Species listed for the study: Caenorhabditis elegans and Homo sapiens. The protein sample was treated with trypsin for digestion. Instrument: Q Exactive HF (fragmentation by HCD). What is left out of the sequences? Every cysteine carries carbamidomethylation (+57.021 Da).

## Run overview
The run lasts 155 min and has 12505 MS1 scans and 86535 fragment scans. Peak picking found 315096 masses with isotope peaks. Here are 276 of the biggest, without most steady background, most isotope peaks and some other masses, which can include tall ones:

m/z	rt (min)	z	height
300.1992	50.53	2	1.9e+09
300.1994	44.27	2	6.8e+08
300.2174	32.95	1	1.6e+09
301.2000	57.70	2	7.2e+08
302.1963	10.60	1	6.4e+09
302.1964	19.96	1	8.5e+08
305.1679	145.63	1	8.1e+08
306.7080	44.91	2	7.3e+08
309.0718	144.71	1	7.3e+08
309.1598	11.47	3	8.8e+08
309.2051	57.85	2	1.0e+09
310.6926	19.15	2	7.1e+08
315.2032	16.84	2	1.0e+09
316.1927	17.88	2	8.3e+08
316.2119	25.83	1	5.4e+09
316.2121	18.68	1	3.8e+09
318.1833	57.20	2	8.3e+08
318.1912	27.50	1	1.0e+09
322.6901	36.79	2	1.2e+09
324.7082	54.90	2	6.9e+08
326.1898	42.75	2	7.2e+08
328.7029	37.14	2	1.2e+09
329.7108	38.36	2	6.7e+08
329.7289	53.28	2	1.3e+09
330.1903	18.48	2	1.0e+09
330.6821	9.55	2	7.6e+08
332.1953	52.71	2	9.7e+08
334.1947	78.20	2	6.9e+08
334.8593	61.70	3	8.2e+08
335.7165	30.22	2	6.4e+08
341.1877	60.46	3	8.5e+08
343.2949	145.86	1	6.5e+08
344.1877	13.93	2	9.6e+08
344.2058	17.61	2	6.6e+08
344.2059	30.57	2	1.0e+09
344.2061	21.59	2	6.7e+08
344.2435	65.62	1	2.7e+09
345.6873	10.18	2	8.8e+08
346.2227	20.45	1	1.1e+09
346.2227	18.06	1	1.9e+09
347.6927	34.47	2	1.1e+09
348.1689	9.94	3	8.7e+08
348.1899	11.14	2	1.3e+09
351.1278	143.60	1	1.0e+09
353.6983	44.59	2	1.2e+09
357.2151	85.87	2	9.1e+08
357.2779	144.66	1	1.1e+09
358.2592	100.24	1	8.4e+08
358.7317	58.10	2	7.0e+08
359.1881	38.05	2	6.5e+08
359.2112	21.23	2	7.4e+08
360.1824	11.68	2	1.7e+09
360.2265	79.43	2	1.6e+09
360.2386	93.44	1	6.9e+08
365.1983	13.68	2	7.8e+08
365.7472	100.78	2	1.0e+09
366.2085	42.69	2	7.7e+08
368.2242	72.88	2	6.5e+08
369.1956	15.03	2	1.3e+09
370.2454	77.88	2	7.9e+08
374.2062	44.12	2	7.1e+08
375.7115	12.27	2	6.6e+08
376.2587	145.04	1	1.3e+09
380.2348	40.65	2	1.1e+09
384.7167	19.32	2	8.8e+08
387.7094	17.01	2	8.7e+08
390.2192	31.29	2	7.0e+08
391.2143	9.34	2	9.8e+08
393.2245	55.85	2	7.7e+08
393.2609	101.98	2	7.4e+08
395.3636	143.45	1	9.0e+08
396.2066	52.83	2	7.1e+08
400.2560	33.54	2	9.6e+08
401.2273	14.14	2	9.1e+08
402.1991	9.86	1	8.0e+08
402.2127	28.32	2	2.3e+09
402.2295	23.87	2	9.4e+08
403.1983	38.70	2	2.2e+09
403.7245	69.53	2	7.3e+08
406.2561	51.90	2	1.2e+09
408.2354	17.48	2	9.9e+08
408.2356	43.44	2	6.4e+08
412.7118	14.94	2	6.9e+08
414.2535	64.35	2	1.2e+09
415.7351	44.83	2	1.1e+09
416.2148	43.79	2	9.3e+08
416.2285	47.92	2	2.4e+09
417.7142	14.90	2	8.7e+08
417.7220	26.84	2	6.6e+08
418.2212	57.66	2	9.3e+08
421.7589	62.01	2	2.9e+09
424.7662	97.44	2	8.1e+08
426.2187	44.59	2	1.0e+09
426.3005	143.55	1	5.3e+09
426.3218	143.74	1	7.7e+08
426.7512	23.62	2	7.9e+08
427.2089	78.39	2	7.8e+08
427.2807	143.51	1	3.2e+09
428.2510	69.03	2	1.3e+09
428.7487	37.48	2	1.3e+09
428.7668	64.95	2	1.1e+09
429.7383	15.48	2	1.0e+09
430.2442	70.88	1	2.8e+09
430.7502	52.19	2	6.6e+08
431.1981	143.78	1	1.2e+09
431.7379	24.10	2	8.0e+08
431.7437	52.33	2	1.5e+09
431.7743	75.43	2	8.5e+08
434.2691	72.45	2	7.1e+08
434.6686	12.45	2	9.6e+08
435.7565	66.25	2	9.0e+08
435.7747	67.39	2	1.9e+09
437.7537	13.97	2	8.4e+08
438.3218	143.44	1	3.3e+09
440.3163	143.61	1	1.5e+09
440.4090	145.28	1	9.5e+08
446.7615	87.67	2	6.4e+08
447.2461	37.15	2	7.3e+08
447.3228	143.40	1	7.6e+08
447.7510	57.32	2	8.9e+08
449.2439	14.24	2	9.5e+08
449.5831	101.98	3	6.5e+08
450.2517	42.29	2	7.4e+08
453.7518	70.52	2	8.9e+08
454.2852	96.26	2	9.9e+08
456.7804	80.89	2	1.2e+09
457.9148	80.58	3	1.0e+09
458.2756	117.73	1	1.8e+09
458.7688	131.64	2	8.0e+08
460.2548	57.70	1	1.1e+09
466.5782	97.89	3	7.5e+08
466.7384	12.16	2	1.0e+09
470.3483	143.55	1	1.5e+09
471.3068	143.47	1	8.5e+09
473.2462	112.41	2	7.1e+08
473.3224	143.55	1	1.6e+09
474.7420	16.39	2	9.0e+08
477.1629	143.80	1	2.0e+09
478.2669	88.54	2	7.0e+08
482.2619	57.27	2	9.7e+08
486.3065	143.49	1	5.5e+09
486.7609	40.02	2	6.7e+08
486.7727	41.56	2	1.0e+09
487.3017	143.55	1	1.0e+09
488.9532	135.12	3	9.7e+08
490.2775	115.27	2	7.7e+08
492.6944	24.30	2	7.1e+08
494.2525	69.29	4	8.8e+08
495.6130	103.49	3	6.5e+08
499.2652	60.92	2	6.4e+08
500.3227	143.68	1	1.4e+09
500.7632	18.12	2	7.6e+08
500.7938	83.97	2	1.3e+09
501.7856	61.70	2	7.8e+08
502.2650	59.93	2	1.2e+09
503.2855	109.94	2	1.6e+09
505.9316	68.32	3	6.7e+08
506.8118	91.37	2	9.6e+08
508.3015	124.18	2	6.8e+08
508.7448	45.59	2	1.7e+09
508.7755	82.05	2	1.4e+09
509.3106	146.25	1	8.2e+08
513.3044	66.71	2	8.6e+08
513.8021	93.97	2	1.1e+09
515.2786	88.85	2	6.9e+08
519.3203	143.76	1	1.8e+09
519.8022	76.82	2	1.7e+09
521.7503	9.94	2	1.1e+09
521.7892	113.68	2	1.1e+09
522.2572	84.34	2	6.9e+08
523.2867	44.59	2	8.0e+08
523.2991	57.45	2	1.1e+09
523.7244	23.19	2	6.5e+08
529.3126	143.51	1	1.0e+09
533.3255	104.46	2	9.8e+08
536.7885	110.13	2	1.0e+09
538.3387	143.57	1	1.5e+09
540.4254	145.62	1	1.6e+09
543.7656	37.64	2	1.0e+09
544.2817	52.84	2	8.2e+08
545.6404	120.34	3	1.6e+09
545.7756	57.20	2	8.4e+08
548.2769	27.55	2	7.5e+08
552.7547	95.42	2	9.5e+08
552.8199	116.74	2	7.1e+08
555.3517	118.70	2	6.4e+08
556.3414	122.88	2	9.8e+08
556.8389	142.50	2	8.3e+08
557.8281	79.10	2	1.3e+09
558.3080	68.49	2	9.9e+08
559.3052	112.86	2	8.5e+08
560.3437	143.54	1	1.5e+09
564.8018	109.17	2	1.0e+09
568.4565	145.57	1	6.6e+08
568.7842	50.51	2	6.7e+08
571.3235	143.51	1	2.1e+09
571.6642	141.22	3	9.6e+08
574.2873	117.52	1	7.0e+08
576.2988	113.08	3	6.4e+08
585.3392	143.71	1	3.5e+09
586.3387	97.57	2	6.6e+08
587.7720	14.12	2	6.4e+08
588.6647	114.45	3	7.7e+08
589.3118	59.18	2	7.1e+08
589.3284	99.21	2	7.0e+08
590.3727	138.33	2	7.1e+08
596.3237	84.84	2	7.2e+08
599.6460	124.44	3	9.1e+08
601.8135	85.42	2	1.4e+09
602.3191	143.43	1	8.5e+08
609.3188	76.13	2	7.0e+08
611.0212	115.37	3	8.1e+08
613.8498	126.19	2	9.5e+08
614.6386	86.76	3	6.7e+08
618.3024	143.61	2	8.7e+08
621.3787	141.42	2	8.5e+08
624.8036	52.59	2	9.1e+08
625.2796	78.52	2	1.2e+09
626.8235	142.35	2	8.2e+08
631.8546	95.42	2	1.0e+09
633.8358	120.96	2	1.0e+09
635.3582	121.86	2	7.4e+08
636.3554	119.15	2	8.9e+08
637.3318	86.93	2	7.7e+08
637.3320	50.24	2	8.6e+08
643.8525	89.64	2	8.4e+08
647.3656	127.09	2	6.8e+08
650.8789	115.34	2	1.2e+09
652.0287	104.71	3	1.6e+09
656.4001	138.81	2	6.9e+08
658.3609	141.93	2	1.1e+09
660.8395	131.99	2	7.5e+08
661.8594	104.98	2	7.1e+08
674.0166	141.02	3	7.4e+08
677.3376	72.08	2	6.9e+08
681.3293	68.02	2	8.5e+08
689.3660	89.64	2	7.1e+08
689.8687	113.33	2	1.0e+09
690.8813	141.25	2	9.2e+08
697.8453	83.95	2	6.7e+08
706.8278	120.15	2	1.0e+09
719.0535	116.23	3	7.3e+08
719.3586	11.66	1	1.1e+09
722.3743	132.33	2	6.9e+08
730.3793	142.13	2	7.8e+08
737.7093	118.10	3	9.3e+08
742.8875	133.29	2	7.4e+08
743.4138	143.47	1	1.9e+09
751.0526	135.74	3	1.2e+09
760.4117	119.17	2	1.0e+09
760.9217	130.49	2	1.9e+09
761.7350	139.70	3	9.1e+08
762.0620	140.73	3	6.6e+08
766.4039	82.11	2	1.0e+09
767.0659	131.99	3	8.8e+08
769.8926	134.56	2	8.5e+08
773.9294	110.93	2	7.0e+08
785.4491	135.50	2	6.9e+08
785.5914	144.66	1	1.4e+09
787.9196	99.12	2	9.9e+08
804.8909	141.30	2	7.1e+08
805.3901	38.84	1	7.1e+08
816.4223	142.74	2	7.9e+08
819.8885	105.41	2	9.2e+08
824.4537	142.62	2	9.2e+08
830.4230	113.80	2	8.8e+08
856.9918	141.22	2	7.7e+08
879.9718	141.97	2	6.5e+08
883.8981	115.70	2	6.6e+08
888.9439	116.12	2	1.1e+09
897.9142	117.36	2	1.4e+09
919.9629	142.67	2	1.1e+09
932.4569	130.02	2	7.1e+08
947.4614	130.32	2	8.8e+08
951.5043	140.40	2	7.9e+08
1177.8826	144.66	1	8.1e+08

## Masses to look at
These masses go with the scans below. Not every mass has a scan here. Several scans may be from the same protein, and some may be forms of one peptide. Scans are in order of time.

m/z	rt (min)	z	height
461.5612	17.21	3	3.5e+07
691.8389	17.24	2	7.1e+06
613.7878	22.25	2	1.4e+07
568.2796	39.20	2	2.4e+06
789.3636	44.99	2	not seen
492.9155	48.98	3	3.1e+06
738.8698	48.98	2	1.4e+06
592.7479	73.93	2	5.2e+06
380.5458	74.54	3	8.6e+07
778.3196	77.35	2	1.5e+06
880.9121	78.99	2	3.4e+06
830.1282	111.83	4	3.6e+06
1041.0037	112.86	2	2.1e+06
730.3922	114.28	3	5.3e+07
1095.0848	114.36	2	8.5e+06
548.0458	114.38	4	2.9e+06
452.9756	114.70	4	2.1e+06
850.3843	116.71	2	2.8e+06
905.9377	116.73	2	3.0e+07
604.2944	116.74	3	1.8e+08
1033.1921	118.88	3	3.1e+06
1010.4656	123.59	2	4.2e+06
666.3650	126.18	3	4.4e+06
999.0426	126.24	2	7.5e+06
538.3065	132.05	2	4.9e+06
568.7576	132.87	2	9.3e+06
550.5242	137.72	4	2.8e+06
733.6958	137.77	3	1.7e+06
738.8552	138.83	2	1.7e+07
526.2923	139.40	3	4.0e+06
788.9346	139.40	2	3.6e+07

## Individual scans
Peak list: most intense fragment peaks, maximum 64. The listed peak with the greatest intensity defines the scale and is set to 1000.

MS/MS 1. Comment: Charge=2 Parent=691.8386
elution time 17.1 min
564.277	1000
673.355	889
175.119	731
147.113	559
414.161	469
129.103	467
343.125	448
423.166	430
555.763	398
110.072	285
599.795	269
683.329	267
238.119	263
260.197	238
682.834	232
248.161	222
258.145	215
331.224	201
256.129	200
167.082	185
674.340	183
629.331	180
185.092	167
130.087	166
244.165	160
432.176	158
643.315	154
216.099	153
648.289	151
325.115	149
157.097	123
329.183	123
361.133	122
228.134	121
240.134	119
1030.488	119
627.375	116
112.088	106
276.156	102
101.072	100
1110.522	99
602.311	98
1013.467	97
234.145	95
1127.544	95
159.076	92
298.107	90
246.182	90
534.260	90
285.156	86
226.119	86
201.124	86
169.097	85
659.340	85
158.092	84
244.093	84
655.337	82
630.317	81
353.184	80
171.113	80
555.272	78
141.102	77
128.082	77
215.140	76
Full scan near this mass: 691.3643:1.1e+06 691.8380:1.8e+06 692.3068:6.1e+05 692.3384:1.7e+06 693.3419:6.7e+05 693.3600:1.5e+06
Ions assigned: y1 at 175.119; y2 at 331.224; y8 at 1030.488; y9 at 1127.544; y9(2+) at 564.277; y10(2+) at 599.795; y11(2+) at 643.315; b2 at 185.092; b3 at 256.129; b4 at 353.184; y1-NH3 at 158.092; y8-NH3 at 1013.467; y9-NH3 at 1110.522; y9-H2O(2+) at 555.272; y9-NH3(2+) at 555.763; b2-H2O at 167.082; b3-H2O at 238.119; b7-NH3 at 648.289; a2 at 157.097; a3 at 228.134; p-H2O(2+) at 682.834; p-NH3(2+) at 683.329; Imm-R-NH3 at 112.088
Best match: PSAPPTNEEERR
Reliability: very high

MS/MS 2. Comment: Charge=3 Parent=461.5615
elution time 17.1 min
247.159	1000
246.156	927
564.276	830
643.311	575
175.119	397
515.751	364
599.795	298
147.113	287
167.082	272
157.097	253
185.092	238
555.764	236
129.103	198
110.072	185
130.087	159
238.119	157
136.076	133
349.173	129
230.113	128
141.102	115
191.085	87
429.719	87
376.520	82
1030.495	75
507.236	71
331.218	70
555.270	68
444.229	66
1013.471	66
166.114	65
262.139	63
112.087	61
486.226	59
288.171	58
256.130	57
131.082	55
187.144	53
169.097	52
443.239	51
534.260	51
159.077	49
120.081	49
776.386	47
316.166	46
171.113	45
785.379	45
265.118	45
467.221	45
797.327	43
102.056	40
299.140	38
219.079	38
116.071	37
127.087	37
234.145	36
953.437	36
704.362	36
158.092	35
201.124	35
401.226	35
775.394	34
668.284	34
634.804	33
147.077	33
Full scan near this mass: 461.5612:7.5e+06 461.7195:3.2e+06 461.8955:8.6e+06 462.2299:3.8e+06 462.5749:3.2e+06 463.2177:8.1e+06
Same neutral mass as scan 1, at another charge and at about the same time. Shared peaks include that scan's b2, b3, y1, y2, y8, y9(2+), y10(2+) and y11(2+).
Ions assigned: y1 at 175.119; y2 at 331.218; y2(2+) at 166.114; y7(2+) at 467.221; y8 at 1030.495; y8(2+) at 515.751; y9(2+) at 564.276; y9(3+) at 376.520; y10(2+) at 599.795; y11(2+) at 643.311; b2 at 185.092; b3 at 256.130; y1-NH3 at 158.092; y3-NH3 at 443.239; y8-NH3 at 1013.471; y8-NH3(2+) at 507.236; y9-H2O(2+) at 555.270; y9-NH3(2+) at 555.764; y11-NH3(2+) at 634.804; b2-H2O at 167.082; b3-H2O at 238.119; a2 at 157.097; SA-CO internal at 131.082; AP-CO internal at 141.102; SA internal at 159.077; AP internal at 169.097; Imm-E at 102.056; Imm-R-NH3 at 112.087
Best match: PSAPPTNEEERR
Reliability: very high

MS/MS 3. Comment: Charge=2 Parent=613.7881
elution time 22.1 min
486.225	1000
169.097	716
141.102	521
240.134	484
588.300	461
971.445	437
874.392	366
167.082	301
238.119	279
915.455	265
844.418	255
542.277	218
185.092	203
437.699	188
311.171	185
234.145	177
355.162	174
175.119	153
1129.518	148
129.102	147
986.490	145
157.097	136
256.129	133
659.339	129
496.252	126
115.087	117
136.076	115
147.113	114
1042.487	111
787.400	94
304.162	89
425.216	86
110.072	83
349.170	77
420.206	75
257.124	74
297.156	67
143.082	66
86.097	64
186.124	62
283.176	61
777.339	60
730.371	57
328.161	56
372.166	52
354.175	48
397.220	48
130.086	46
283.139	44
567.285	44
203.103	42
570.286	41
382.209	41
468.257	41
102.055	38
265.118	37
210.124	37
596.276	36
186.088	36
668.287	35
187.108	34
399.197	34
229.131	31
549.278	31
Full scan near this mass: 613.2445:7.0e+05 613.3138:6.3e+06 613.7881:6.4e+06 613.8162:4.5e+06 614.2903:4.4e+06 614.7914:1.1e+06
Against scan 1, the neutral mass is about 156.10 Da lighter. Recurring here: that scan's b2, b3 and y1. Moved by the same mass, divided by the ion's charge: that scan's y8 to 874.392 (y7 here), y9 to 971.445 (y8 here), y9(2+) to 486.225 (y8(2+) here).
Ions assigned: y1 at 175.119; y2 at 304.162; y6 at 777.339; y7 at 874.392; y7(2+) at 437.699; y8 at 971.445; y8(2+) at 486.225; y9 at 1042.487; y10 at 1129.518; b2 at 185.092; b3 at 256.129; b2-H2O at 167.082; b3-H2O at 238.119; a2 at 157.097; PPTNEE internal at 668.287; Imm-E at 102.055
Best match: PSAPPTNEEER
Reliability: very high

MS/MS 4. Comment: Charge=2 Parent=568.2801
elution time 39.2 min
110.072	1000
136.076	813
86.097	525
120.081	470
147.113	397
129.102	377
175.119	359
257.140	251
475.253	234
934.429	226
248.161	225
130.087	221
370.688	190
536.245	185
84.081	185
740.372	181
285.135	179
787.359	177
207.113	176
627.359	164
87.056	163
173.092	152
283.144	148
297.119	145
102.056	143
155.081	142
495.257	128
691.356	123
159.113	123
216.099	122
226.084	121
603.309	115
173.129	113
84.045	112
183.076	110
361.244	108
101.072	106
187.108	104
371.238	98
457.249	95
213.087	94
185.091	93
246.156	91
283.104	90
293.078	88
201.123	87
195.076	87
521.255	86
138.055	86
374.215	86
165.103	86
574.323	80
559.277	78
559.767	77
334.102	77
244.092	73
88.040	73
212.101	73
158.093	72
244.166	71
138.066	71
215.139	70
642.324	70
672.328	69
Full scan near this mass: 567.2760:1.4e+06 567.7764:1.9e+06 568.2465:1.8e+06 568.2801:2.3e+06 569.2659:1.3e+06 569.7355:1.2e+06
Ions assigned: y1 at 175.119; y5 at 603.309; y6 at 740.372; y6(2+) at 370.688; b2 at 226.084; b3 at 283.104; y1-NH3 at 158.093; y4-NH3 at 457.249; a1 at 84.045; p-H2O(2+) at 559.277; p-NH3(2+) at 559.767; Imm-L/I at 86.097; Imm-N at 87.056; Imm-Q at 101.072; Imm-E at 102.056; Imm-H at 110.072
Best match: [-17.0265]-QNGIHEEGIR
Reliability: low

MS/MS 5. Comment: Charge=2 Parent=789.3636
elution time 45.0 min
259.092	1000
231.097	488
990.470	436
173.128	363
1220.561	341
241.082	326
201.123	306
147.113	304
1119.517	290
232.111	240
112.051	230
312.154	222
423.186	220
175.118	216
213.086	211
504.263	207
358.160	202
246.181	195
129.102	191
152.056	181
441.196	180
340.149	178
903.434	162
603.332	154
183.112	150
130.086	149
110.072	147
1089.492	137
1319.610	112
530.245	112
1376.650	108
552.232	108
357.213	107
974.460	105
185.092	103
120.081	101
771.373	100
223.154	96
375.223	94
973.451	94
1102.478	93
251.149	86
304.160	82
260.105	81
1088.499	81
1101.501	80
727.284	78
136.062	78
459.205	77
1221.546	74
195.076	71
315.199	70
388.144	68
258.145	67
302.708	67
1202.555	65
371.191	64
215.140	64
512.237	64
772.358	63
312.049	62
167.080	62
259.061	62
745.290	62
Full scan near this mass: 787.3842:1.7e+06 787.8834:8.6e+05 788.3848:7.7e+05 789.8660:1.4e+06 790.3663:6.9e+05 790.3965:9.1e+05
Ions assigned: y1 at 147.113; y2 at 246.181; y3 at 375.223; y4 at 504.263; y5 at 603.332; y8 at 903.434; y9 at 990.470; y10 at 1119.517; y11 at 1220.561; b2 at 259.092; b3 at 358.160; b4 at 459.205; y1-H2O at 129.102; y1-NH3 at 130.086; y3-H2O at 357.213; y9-NH3 at 973.451; y10-H2O at 1101.501; y10-NH3 at 1102.478; y11-H2O at 1202.555; b2-H2O at 241.082; b3-H2O at 340.149; b4-H2O at 441.196; a2 at 231.097; VT-CO internal at 173.128; VT-H2O internal at 183.112; VT internal at 201.123; ESNG internal at 388.144; y9-NH3 iso1 at 974.460
Best match: EEVTESNGEVEEVK
Reliability: very high

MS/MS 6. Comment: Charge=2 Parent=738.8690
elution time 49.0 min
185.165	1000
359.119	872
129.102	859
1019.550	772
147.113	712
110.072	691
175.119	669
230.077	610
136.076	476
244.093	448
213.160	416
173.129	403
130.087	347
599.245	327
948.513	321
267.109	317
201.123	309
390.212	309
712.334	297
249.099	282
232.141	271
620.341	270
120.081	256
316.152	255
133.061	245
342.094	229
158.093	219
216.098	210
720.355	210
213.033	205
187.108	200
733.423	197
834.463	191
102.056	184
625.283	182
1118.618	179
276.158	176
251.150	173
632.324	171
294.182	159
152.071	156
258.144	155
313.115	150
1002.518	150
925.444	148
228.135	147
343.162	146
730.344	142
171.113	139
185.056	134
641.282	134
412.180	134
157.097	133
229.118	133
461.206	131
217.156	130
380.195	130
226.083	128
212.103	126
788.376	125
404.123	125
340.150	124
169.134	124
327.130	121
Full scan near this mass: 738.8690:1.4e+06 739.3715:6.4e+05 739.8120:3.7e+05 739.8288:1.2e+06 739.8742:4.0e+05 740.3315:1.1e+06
Ions assigned: y1 at 147.113; y5 at 620.341; y6 at 733.423; y7 at 834.463; y8 at 948.513; y9 at 1019.550; y10 at 1118.618; b2 at 230.077; b3 at 359.119; y1-H2O at 129.102; y1-NH3 at 130.087; y9-NH3 at 1002.518; b3-NH3 at 342.094; p-NH3(2+) at 730.344; NEV internal at 343.162; Imm-E at 102.056
Best match: DNEVANTLSETRK
Reliability: very high

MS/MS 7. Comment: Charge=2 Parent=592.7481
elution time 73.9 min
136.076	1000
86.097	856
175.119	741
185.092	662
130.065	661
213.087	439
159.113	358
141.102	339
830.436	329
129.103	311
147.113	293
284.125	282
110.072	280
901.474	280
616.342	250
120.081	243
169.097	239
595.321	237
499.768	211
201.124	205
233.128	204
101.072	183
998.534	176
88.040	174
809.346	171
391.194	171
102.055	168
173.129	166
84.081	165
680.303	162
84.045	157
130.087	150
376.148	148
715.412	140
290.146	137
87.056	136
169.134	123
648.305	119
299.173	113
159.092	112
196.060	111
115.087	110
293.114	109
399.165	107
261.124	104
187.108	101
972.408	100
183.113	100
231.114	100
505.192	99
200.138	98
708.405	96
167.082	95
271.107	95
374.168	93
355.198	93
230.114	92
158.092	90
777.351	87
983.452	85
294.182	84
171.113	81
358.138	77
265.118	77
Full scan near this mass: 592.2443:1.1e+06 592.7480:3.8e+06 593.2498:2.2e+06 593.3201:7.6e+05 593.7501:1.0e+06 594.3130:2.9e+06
Ions assigned: y1 at 175.119; y2 at 290.146; y3 at 391.194; y5 at 680.303; y6 at 809.346; y7 at 972.408; b2 at 213.087; b3 at 376.148; b4 at 505.192; y1-NH3 at 158.092; y3-NH3 at 374.168; b3-H2O at 358.138; a1 at 88.040; a2 at 185.092; Imm-E-H2O at 84.045; Imm-E at 102.055; Imm-Y at 136.076; Imm-W at 159.092
Best match: DPYEAW[+31.9898]TDR
Reliability: high

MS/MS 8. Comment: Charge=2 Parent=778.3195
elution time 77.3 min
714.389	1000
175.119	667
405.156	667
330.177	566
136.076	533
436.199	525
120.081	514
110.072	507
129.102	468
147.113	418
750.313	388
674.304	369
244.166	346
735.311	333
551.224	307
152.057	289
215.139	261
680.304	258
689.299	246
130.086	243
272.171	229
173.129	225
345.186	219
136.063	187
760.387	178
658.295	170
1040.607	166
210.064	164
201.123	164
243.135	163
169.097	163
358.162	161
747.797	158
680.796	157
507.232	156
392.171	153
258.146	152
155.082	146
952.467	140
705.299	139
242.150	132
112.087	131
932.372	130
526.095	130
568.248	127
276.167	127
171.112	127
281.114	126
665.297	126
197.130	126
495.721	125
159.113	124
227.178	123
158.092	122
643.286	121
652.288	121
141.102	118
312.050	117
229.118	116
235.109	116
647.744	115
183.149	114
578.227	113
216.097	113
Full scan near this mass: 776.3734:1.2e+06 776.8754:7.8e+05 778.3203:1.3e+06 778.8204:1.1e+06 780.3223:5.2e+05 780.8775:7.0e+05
Ions assigned: -
Best match: no peptide assigned

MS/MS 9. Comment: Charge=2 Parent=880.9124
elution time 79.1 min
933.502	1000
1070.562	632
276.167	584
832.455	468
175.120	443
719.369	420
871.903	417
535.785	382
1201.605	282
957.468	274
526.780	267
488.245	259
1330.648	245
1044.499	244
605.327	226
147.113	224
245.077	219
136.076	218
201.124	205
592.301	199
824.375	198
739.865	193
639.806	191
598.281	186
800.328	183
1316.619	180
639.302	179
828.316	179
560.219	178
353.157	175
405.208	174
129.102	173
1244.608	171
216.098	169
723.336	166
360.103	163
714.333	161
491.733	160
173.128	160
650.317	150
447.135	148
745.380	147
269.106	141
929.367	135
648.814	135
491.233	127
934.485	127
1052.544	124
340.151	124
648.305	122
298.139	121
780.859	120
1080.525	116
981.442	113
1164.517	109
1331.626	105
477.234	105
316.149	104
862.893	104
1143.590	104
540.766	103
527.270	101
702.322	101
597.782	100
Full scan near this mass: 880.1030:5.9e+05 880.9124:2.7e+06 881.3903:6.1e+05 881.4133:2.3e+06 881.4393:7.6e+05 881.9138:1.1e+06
Ions assigned: y1 at 175.120; y2 at 276.167; y3 at 405.208; y5 at 605.327; y6 at 719.369; y7 at 832.455; y8 at 933.502; y9 at 1070.562; y9(2+) at 535.785; y10 at 1201.605; y11 at 1316.619; y12(2+) at 723.336; y13(2+) at 780.859; y14(2+) at 824.375; b2 at 201.124; b3 at 316.149; b5 at 560.219; b7 at 828.316; b8 at 929.367; y9-H2O at 1052.544; y9-H2O(2+) at 526.780; y9-NH3(2+) at 527.270; y10-H2O(2+) at 592.301; y12-H2O(2+) at 714.333; b3-H2O at 298.139; a2 at 173.128; a7 at 800.328; p-H2O(2+) at 871.903; DE internal at 245.077; MH internal at 269.106; DED internal at 360.103; SDED internal at 447.135
Best match: LSDEDMHTLNSIETR
Reliability: very high

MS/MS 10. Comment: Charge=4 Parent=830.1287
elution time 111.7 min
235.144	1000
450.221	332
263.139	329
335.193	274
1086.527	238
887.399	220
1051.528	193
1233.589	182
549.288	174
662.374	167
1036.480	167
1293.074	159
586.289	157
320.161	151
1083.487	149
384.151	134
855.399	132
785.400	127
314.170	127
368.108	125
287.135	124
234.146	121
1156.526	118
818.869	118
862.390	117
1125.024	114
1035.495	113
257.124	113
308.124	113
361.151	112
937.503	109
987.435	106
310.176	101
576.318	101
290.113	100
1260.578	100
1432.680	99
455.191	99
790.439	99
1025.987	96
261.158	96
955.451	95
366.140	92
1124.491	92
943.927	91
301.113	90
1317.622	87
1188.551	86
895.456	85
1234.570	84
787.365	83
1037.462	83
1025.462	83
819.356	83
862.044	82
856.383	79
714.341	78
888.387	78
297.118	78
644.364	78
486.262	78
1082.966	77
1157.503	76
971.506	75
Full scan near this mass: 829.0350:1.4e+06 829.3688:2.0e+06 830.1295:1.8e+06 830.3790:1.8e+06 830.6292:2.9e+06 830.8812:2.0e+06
Ions assigned: y2 at 234.146; y3 at 335.193; y4 at 450.221; y5 at 549.288; y6 at 662.374; y7 at 790.439; y8 at 937.503; y9 at 1051.528; y11 at 1317.622; y12 at 1432.680; y14(2+) at 818.869; y15(2+) at 887.399; y16(2+) at 943.927; y17(2+) at 1025.462; y18(2+) at 1082.966; y19(2+) at 1156.526; y22(3+) at 862.044; b2 at 263.139; b3 at 320.161; y6-H2O at 644.364; y10-NH3(2+) at 586.289; y15-CH4SO(2+) at 855.399; a2 at 235.144; AAN internal at 257.124; GSAA internal at 287.135; YGS-H2O internal at 290.113; YGS internal at 308.124
Best match: VYGSAANAGSQFDYIHGM[+15.9949]DEHNFQLVDTSK
Reliability: very high

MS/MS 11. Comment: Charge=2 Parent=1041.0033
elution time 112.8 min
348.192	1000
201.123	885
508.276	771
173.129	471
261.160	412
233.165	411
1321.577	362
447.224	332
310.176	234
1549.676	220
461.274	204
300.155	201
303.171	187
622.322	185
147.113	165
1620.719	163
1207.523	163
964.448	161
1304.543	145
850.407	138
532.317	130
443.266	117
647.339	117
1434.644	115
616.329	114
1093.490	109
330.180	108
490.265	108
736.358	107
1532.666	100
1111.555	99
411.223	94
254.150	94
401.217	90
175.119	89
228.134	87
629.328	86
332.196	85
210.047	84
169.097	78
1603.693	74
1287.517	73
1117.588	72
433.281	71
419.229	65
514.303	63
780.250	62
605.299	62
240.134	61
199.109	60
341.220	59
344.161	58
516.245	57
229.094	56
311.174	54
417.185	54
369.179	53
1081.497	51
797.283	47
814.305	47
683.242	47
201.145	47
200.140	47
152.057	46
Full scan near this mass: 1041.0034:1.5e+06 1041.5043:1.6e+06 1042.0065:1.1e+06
Ions assigned: y1 at 147.113; y2 at 310.176; y3 at 411.223; y4 at 508.276; y5 at 622.322; y6 at 736.358; y7 at 850.407; y8 at 964.448; y9 at 1093.490; y10 at 1207.523; y11 at 1321.577; y12 at 1434.644; y13 at 1549.676; y14 at 1620.719; b2 at 201.123; b3 at 348.192; b4 at 461.274; b5 at 532.317; b6 at 647.339; y4-H2O at 490.265; y5-NH3 at 605.299; y11-NH3 at 1304.543; y13-NH3 at 1532.666; y14-NH3 at 1603.693; b3-H2O at 330.180; b4-H2O at 443.266; b5-H2O at 514.303; b6-H2O at 629.328; a2 at 173.129; a4 at 433.281; PT internal at 199.109; IN-CO internal at 200.140; IN internal at 228.134; NN internal at 229.094; IF-CO internal at 233.165; IF internal at 261.160; LAD internal at 300.155; FLA internal at 332.196; FLAD internal at 447.224
Best match: SIFLADINNENNNNPTYK
Reliability: very high

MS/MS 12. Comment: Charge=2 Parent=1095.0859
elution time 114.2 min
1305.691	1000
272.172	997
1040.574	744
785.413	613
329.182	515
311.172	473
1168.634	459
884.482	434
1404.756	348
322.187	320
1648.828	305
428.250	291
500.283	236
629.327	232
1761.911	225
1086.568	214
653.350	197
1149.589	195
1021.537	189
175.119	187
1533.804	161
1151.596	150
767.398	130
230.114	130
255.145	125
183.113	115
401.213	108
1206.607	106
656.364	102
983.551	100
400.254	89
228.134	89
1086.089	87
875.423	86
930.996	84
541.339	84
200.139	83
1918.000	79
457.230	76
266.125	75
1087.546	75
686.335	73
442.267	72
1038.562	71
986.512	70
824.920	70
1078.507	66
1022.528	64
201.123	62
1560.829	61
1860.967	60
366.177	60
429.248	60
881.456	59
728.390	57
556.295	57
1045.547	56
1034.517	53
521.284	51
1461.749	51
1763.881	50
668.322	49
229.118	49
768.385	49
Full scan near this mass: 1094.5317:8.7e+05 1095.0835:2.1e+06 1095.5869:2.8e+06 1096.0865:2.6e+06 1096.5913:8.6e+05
Ions assigned: y1 at 175.119; y2 at 272.172; y3 at 401.213; y4 at 500.283; y5 at 629.327; y6 at 728.390; y9 at 983.551; y10 at 1040.574; y11 at 1168.634; y14 at 1533.804; y14(2+) at 767.398; y15 at 1648.828; y15(2+) at 824.920; y16 at 1761.911; y16(2+) at 881.456; y17 at 1860.967; y17(2+) at 930.996; y19(2+) at 1045.547; b2 at 201.123; b3 at 329.182; b4 at 428.250; b5 at 541.339; b6 at 656.364; b7 at 785.413; b8 at 884.482; b9 at 1021.537; b10 at 1149.589; b11 at 1206.607; b12 at 1305.691; b12(2+) at 653.350; b13 at 1404.756; b14 at 1461.749; b15 at 1560.829; b18 at 1918.000; y2-NH3 at 255.145; y11-NH3 at 1151.596; y18-NH3(2+) at 986.512; b2-H2O at 183.113; b3-H2O at 311.172; b7-NH3 at 768.385; a4 at 400.254; p-H2O(2+) at 1086.089; p-NH3(2+) at 1086.568; QV-CO internal at 200.139; QV internal at 228.134; LD internal at 229.118; TQ internal at 230.114; HQ internal at 266.125; EVH internal at 366.177; TQVL internal at 442.267; VLDE internal at 457.230
Best match: VTQVLDEVHQGVVGVEVEPR
Reliability: very high

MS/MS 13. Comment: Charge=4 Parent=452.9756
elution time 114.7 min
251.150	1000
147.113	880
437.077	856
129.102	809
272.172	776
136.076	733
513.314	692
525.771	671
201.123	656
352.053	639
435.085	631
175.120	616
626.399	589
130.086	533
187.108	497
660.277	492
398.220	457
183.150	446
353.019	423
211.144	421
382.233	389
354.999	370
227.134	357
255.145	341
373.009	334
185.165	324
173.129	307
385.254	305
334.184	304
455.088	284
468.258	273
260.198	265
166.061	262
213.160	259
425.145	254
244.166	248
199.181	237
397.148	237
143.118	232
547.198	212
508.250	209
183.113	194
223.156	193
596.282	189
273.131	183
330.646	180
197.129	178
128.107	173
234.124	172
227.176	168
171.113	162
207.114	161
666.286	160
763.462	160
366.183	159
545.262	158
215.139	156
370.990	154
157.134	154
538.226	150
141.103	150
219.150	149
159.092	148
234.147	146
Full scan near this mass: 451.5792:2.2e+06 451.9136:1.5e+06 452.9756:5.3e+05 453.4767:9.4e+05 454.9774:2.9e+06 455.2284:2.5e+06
Ions assigned: y1 at 175.120; y2 at 272.172; y3 at 385.254; y4 at 513.314; y5 at 626.399; y6 at 763.462; y6(2+) at 382.233; y8(2+) at 468.258; y9(2+) at 525.771; b2 at 251.150; b3 at 398.220; b4 at 545.262; b4(2+) at 273.131; b5 at 660.277; b5(2+) at 330.646; y2-NH3 at 255.145; b5-CH4SO at 596.282; a2 at 223.156; DGDH internal at 425.145; HFM[+15.9949]D internal at 547.198
Best match: IHFM[+15.9949]DVDGDHLQIPR
Reliability: very high

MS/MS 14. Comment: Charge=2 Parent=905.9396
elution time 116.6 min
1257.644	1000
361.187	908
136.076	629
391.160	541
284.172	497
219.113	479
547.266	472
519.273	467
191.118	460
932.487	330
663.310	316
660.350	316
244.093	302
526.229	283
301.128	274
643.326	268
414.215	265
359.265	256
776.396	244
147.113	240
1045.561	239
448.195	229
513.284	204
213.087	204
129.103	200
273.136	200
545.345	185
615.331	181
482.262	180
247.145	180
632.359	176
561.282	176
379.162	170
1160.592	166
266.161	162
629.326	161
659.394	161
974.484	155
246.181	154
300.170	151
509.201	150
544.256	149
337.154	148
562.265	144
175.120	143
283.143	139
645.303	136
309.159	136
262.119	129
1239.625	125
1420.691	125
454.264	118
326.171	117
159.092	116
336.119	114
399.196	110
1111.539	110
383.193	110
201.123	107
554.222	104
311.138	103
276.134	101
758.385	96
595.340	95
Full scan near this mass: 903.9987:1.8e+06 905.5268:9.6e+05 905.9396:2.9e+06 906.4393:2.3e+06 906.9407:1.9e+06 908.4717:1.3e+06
Ions assigned: y1 at 147.113; y2 at 284.172; y3 at 399.196; y4 at 562.265; y5 at 663.310; y6 at 776.396; y8 at 932.487; y9 at 1045.561; y10 at 1160.592; y11 at 1257.644; y11(2+) at 629.326; y12 at 1420.691; b2 at 219.113; b3 at 276.134; b4 at 391.160; b5 at 554.222; y1-H2O at 129.103; y2-H2O at 266.161; y4-H2O at 544.256; y5-H2O at 645.303; y6-H2O at 758.385; y11-H2O at 1239.625; a2 at 191.118; a5 at 526.229; PD internal at 213.087; AGD internal at 244.093; PDL internal at 326.171; GDY internal at 336.119; PDLG internal at 383.193; PDLGV internal at 482.262; PDLGVI internal at 595.340; Imm-Y at 136.076
Best match: FAGDYPDLGVITYDHK
Reliability: very high

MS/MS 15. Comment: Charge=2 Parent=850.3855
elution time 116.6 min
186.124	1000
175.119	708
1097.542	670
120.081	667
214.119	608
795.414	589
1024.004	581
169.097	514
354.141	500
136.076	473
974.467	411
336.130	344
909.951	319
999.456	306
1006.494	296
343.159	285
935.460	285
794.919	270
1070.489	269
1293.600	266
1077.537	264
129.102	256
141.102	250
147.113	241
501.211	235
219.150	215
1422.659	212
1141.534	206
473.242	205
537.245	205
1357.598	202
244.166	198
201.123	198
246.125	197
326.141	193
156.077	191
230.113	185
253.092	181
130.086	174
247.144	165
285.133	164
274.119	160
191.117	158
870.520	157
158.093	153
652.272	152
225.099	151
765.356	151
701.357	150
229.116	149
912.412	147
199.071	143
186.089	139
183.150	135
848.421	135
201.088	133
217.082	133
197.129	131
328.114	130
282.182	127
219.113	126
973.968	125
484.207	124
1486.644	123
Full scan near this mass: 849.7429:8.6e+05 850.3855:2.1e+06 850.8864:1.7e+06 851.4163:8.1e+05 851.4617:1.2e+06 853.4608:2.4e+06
Ions assigned: y1 at 175.119; y4 at 537.245; y5 at 652.272; y6 at 765.356; y8 at 999.456; y9 at 1070.489; y10 at 1141.534; y12 at 1357.598; y13 at 1486.644; b2 at 214.119; b3 at 343.159; y1-NH3 at 158.093; y6-CH4SO at 701.357; y7-CH4SO at 848.421; y8-CH4SO at 935.460; y9-CH4SO at 1006.494; y10-CH4SO at 1077.537; y12-CH4SO at 1293.600; a2 at 186.124; AAS internal at 230.113; Imm-F at 120.081
Best match: NVESEAASFLDQM[+15.9949]SR
Reliability: very high

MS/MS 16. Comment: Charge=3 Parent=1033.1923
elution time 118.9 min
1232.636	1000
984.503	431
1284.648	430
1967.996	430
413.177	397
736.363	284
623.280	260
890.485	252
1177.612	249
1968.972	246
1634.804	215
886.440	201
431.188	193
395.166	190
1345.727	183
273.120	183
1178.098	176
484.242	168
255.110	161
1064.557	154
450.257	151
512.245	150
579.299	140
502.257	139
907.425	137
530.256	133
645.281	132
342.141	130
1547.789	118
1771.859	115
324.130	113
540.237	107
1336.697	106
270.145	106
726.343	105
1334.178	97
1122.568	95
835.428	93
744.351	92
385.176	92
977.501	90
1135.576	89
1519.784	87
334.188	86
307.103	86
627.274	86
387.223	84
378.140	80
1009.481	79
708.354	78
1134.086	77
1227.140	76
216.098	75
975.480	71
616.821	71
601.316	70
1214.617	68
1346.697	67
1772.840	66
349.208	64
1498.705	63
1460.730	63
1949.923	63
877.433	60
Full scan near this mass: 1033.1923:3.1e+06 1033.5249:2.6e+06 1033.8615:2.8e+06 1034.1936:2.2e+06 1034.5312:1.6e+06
Ions assigned: y3 at 349.208; y4 at 450.257; y5 at 579.299; y8 at 890.485; y9 at 977.501; y10 at 1064.557; y11 at 1135.576; y12 at 1232.636; y12(2+) at 616.821; y13 at 1345.727; y14 at 1460.730; y15 at 1547.789; y16 at 1634.804; y17 at 1771.859; y17(2+) at 886.440; y19 at 1967.996; y19(2+) at 984.503; y22(2+) at 1134.086; y23(2+) at 1177.612; y24(2+) at 1227.140; y25(2+) at 1284.648; y26(2+) at 1334.178; b3 at 216.098; b4 at 273.120; b6 at 431.188; b7 at 530.256; b8 at 645.281; b9 at 744.351; y12-H2O at 1214.617; y17-H2O(2+) at 877.433; y19-H2O(2+) at 975.480; b4-H2O at 255.110; b5-H2O at 342.141; b6-H2O at 413.177; b7-H2O at 512.245; b8-H2O at 627.274; b9-H2O at 726.343; PVH internal at 334.188; VSTV internal at 387.223; PVHSSD internal at 623.280
Best match: SAGGSAVDVSTVVPVHSSDIPASSPTIETTTK
Reliability: very high

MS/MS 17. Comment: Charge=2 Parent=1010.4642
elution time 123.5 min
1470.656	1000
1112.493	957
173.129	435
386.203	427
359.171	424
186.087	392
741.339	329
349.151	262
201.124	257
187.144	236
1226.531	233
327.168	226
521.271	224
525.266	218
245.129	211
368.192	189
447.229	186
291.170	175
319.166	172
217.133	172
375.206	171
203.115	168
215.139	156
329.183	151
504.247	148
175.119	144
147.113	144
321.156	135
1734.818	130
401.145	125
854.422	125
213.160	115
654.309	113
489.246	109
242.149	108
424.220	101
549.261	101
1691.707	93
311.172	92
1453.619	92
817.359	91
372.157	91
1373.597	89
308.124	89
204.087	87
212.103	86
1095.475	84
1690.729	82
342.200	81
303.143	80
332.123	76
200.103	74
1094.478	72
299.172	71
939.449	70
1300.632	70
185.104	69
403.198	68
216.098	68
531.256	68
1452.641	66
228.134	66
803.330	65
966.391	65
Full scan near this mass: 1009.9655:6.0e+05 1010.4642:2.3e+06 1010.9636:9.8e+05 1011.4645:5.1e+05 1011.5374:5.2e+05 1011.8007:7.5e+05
Ions assigned: y1 at 147.113; y3 at 375.206; y4 at 489.246; y8 at 939.449; y11 at 1300.632; y14 at 1691.707; b2 at 215.139; b3 at 329.183; b3-H2O at 311.172; a2 at 187.144
Best match: TINDM[+15.9949]EFDVSYTVNPMK
Reliability: high

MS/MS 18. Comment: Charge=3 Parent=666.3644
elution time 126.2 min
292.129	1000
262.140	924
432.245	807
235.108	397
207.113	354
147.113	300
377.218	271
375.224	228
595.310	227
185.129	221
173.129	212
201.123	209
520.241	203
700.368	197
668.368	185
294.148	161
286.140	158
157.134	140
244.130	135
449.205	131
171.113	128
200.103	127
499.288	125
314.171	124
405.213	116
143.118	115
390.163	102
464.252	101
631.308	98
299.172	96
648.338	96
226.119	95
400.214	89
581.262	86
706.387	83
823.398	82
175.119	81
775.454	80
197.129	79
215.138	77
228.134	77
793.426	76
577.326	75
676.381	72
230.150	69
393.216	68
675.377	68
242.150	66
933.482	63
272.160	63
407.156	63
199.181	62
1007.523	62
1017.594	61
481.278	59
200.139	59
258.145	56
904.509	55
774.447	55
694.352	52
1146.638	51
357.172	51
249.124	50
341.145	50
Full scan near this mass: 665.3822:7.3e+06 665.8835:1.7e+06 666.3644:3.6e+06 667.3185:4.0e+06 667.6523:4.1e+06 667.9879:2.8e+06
Ions assigned: y1 at 147.113; y2 at 294.148; y3 at 393.216; y4 at 464.252; y6 at 706.387; y13(2+) at 700.368; b2 at 201.123; b3 at 272.160; b4 at 400.214; b5 at 499.288; y2-CH4SO at 230.150; y13-CH4SO(2+) at 668.368; b5-H2O at 481.278; b8-H2O at 774.447; a2 at 173.129
Best match: SLAQVVPPGSQNIEIAVM[+15.9949]K
Reliability: very high

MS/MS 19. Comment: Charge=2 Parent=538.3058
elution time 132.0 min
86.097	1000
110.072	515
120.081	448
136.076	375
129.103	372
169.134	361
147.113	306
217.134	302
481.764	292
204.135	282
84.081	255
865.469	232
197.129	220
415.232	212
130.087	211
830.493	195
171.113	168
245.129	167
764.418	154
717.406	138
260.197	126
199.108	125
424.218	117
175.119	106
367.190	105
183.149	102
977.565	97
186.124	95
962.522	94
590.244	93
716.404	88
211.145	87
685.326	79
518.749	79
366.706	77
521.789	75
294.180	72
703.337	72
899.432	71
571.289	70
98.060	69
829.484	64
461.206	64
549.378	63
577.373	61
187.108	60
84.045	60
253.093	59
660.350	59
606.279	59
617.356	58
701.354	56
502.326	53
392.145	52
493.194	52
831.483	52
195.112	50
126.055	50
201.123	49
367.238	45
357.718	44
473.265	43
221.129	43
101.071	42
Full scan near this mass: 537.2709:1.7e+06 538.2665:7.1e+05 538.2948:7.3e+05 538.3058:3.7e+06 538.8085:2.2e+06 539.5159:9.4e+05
Ions assigned: y1 at 147.113; y2 at 260.197; y4 at 502.326; y5 at 617.356; y6 at 764.418; y7 at 865.469; y8 at 962.522; y8(2+) at 481.764; b2 at 211.145; b6 at 703.337; y1-H2O at 129.103; y1-NH3 at 130.087; b3-H2O at 294.180; b6-H2O at 685.326; a2 at 183.149; FDE internal at 392.145; PTFD internal at 461.206; TFDE internal at 493.194; PTFDE internal at 590.244; Imm-E-H2O at 84.045; Imm-K-NH3 at 84.081; Imm-L/I at 86.097; Imm-F at 120.081
Best match: IPTFDEILK
Reliability: very high

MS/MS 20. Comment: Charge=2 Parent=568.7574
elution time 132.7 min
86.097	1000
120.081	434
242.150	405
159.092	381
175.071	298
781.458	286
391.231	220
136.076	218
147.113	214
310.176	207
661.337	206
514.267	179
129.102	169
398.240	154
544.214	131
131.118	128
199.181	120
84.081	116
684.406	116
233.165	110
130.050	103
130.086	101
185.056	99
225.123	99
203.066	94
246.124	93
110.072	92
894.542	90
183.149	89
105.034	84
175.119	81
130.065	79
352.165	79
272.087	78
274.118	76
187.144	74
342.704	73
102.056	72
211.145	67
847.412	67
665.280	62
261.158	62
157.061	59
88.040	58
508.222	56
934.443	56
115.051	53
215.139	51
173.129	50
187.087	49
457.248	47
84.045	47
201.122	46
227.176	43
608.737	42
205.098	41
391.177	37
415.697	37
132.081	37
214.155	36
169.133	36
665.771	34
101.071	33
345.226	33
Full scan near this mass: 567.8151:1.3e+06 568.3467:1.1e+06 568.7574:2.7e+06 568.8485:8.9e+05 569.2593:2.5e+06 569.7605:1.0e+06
Ions assigned: y1 at 147.113; y2 at 310.176; y3 at 457.248; y4 at 514.267; y5 at 661.337; y6 at 847.412; y7 at 934.443; b2 at 203.066; y1-H2O at 129.102; y1-NH3 at 130.086; y6-NH3(2+) at 415.697; b2-H2O at 185.056; b3-H2O at 272.087; a1 at 88.040; a2 at 175.071; FGF internal at 352.165; WFG internal at 391.177; SSWF internal at 508.222; Imm-K-NH3 at 84.081; Imm-F at 120.081; Imm-Y at 136.076; Imm-W at 159.092
Best match: DSSWFGFYK
Reliability: very high

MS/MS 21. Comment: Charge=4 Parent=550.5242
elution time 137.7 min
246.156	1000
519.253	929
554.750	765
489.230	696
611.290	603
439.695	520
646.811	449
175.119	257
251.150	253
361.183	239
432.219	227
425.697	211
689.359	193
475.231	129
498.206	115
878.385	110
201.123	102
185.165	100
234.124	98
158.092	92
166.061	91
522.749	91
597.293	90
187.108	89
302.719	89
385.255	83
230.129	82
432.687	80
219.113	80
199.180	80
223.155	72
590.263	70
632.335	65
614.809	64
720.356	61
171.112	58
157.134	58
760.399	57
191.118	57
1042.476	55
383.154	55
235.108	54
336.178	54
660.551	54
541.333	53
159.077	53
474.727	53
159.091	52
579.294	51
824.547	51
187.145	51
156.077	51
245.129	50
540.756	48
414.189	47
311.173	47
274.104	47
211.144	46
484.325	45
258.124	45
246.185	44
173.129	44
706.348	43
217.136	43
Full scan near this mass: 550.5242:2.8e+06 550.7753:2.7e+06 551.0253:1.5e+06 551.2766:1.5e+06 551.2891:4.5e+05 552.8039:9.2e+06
Ions assigned: y1 at 175.119; y2 at 246.156; y3 at 361.183; y4 at 432.219; y5 at 519.253; y6 at 632.335; y7 at 689.359; y8 at 760.399; b2 at 251.150; b7 at 878.385; b7(2+) at 439.695; b8(2+) at 489.230; b9(2+) at 554.750; b10(2+) at 611.290; b11(2+) at 646.811; y1-NH3 at 158.092; y7-H2O(2+) at 336.178; a2 at 223.155; SA internal at 159.077; GL internal at 171.112; LS-CO internal at 173.129; AF-CO internal at 191.118; LS internal at 201.123; AF internal at 219.113; SAD internal at 274.104
Best match: IHM[+15.9949]IDDHVMLAFAGLSADAR
Reliability: very high

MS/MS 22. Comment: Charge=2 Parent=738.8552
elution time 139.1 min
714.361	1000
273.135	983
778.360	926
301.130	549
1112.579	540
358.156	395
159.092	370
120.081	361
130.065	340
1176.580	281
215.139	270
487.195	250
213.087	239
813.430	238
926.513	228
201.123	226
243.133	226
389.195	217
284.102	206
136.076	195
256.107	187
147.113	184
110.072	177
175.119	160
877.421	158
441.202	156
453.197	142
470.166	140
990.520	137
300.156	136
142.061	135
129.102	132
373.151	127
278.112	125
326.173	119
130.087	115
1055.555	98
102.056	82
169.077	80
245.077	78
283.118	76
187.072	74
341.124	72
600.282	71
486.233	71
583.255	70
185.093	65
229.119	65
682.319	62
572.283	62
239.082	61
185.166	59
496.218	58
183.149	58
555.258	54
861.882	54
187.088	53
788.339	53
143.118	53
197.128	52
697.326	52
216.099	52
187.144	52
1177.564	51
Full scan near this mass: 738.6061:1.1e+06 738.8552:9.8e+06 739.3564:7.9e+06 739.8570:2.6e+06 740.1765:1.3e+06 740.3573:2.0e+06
Ions assigned: y1 at 175.119; y3 at 453.197; y6 at 778.360; y7 at 877.421; y8 at 990.520; y10 at 1176.580; b2 at 301.130; b3 at 358.156; b4 at 487.195; b5 at 600.282; y3-CH4SO at 389.195; y6-CH4SO at 714.361; y7-CH4SO at 813.430; y8-CH4SO at 926.513; y9-CH4SO at 1055.555; y10-CH4SO at 1112.579; b2-H2O at 283.118; b2-NH3 at 284.102; b3-NH3 at 341.124; b4-NH3 at 470.166; b5-NH3 at 583.255; b6-NH3 at 682.319; a2 at 273.135; a5 at 572.283; GE internal at 187.072; VP internal at 197.128; ID-CO internal at 201.123; EL-CO internal at 215.139; ID internal at 229.119; EL internal at 243.133; GEL internal at 300.156; PID internal at 326.173; WGE internal at 373.151; WGEL internal at 486.233; Imm-E at 102.056; Imm-W at 159.092
Best match: NWGELVPIDM[+15.9949]MR
Reliability: low
Could also be: NWGELVPIDMM[+15.9949]R, low

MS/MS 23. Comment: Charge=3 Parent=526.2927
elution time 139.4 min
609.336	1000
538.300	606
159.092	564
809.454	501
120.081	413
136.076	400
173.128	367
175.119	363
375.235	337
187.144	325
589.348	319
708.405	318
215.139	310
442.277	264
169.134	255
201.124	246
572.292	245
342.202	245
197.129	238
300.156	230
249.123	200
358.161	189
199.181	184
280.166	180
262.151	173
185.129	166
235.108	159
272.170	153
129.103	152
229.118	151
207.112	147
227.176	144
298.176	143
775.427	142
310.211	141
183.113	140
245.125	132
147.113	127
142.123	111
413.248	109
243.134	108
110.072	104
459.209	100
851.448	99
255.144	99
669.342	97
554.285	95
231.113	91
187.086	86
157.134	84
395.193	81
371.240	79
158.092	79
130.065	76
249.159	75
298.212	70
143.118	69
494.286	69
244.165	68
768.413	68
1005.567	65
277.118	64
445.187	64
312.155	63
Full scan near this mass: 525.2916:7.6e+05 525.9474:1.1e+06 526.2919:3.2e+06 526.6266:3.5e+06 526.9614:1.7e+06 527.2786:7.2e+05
Ions assigned: y1 at 175.119; y2 at 262.151; y3 at 375.235; y4 at 538.300; y5 at 609.336; y6 at 708.405; y7 at 809.454; y9 at 1005.567; b2 at 215.139; b5 at 572.292; b6 at 669.342; b7 at 768.413; y1-NH3 at 158.092; y2-NH3 at 245.125; y9-H2O(2+) at 494.286; b2-H2O at 197.129; b3-H2O at 310.211; b5-H2O at 554.285; b8-H2O at 851.448; a2 at 187.144; VT-CO internal at 173.128; VT-H2O internal at 183.113; VT internal at 201.124; AY-CO internal at 207.112; AY internal at 235.108; LE internal at 243.134; PVT-H2O internal at 280.166; PVT internal at 298.176; DPV internal at 312.155; LED internal at 358.161; TLED internal at 459.209; Imm-Y at 136.076
Best match: LTLEDPVTVAYISR
Reliability: very high

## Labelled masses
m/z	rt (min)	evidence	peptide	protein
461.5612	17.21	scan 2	PSAPPTNEEERR	ndub-8
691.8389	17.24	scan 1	PSAPPTNEEERR	ndub-8
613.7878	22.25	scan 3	PSAPPTNEEER	ndub-8
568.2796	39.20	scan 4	[-17.0265]-QNGIHEEGIR (uncertain)	ran-2, if the peptide is right
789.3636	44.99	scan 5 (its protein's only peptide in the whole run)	EEVTESNGEVEEVK	micu-1 (rests on one peptide)
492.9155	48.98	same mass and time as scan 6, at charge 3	DNEVANTLSETRK	cpg-24
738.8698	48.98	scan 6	DNEVANTLSETRK	cpg-24
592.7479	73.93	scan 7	DPYEAW[+31.9898]TDR	ndub-8
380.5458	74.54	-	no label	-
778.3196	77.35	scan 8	no label	-
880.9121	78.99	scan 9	LSDEDMHTLNSIETR	exc-15
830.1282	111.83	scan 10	VYGSAANAGSQFDYIHGM[+15.9949]DEHNFQLVDTSK	eif-3.D
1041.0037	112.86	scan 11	SIFLADINNENNNNPTYK	ppt-1
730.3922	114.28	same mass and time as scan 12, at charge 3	VTQVLDEVHQGVVGVEVEPR	Late endosomal/lysosomal adaptor and MAPK and MTOR activator 1 (Q8WTM0)
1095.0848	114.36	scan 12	VTQVLDEVHQGVVGVEVEPR	Late endosomal/lysosomal adaptor and MAPK and MTOR activator 1 (Q8WTM0)
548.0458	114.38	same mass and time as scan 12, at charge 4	VTQVLDEVHQGVVGVEVEPR	Late endosomal/lysosomal adaptor and MAPK and MTOR activator 1 (Q8WTM0)
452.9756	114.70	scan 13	IHFM[+15.9949]DVDGDHLQIPR	ppt-1
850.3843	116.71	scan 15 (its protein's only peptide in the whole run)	NVESEAASFLDQM[+15.9949]SR	psme-3 (rests on one peptide)
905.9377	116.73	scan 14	FAGDYPDLGVITYDHK	ndub-8
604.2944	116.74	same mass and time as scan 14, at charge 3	FAGDYPDLGVITYDHK	ndub-8
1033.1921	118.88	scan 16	SAGGSAVDVSTVVPVHSSDIPASSPTIETTTK	nssp-41
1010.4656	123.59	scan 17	TINDM[+15.9949]EFDVSYTVNPMK	cpg-24
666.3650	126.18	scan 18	SLAQVVPPGSQNIEIAVM[+15.9949]K	pas-4
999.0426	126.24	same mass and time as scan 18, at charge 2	SLAQVVPPGSQNIEIAVM[+15.9949]K	pas-4
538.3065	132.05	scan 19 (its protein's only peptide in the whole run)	IPTFDEILK	Conserved secreted protein (O76673) (rests on one peptide)
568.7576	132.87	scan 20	DSSWFGFYK	ppt-1
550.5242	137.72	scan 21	IHM[+15.9949]IDDHVMLAFAGLSADAR	pas-4
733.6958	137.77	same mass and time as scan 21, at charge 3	IHM[+15.9949]IDDHVMLAFAGLSADAR	pas-4
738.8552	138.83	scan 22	NWGELVPIDM[+15.9949]MR (site uncertain)	ndub-8
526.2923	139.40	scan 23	LTLEDPVTVAYISR	pas-4
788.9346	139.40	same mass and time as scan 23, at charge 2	LTLEDPVTVAYISR	pas-4

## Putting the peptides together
- Scans 1, 2, 3, 7, 14 and 22: 5 peptides of NADH dehydrogenase [ubiquinone] 1 beta subcomplex subunit 8, mitochondrial (ndub-8, Q9XWJ5). These scans cover residues 56-67, 91-115 and 120-131 of its 215 residues.
- Scans 6 and 17: 2 peptides of Chondroitin sulfate proteoglycan 4 (cpg-24, Q8WSN8). These scans cover residues 142-158 and 169-181 of its 201 residues.
- Scans 11, 13 and 20: 3 peptides of Palmitoyl-protein thioesterase 1 (ppt-1, Q20390). These scans cover residues 190-207, 231-239 and 271-285 of its 298 residues.
- Scans 18, 21 and 23: 3 peptides of Proteasome subunit alpha type-7 (pas-4, Q95005). These scans cover residues 63-82, 97-110 and 195-213 of its 253 residues.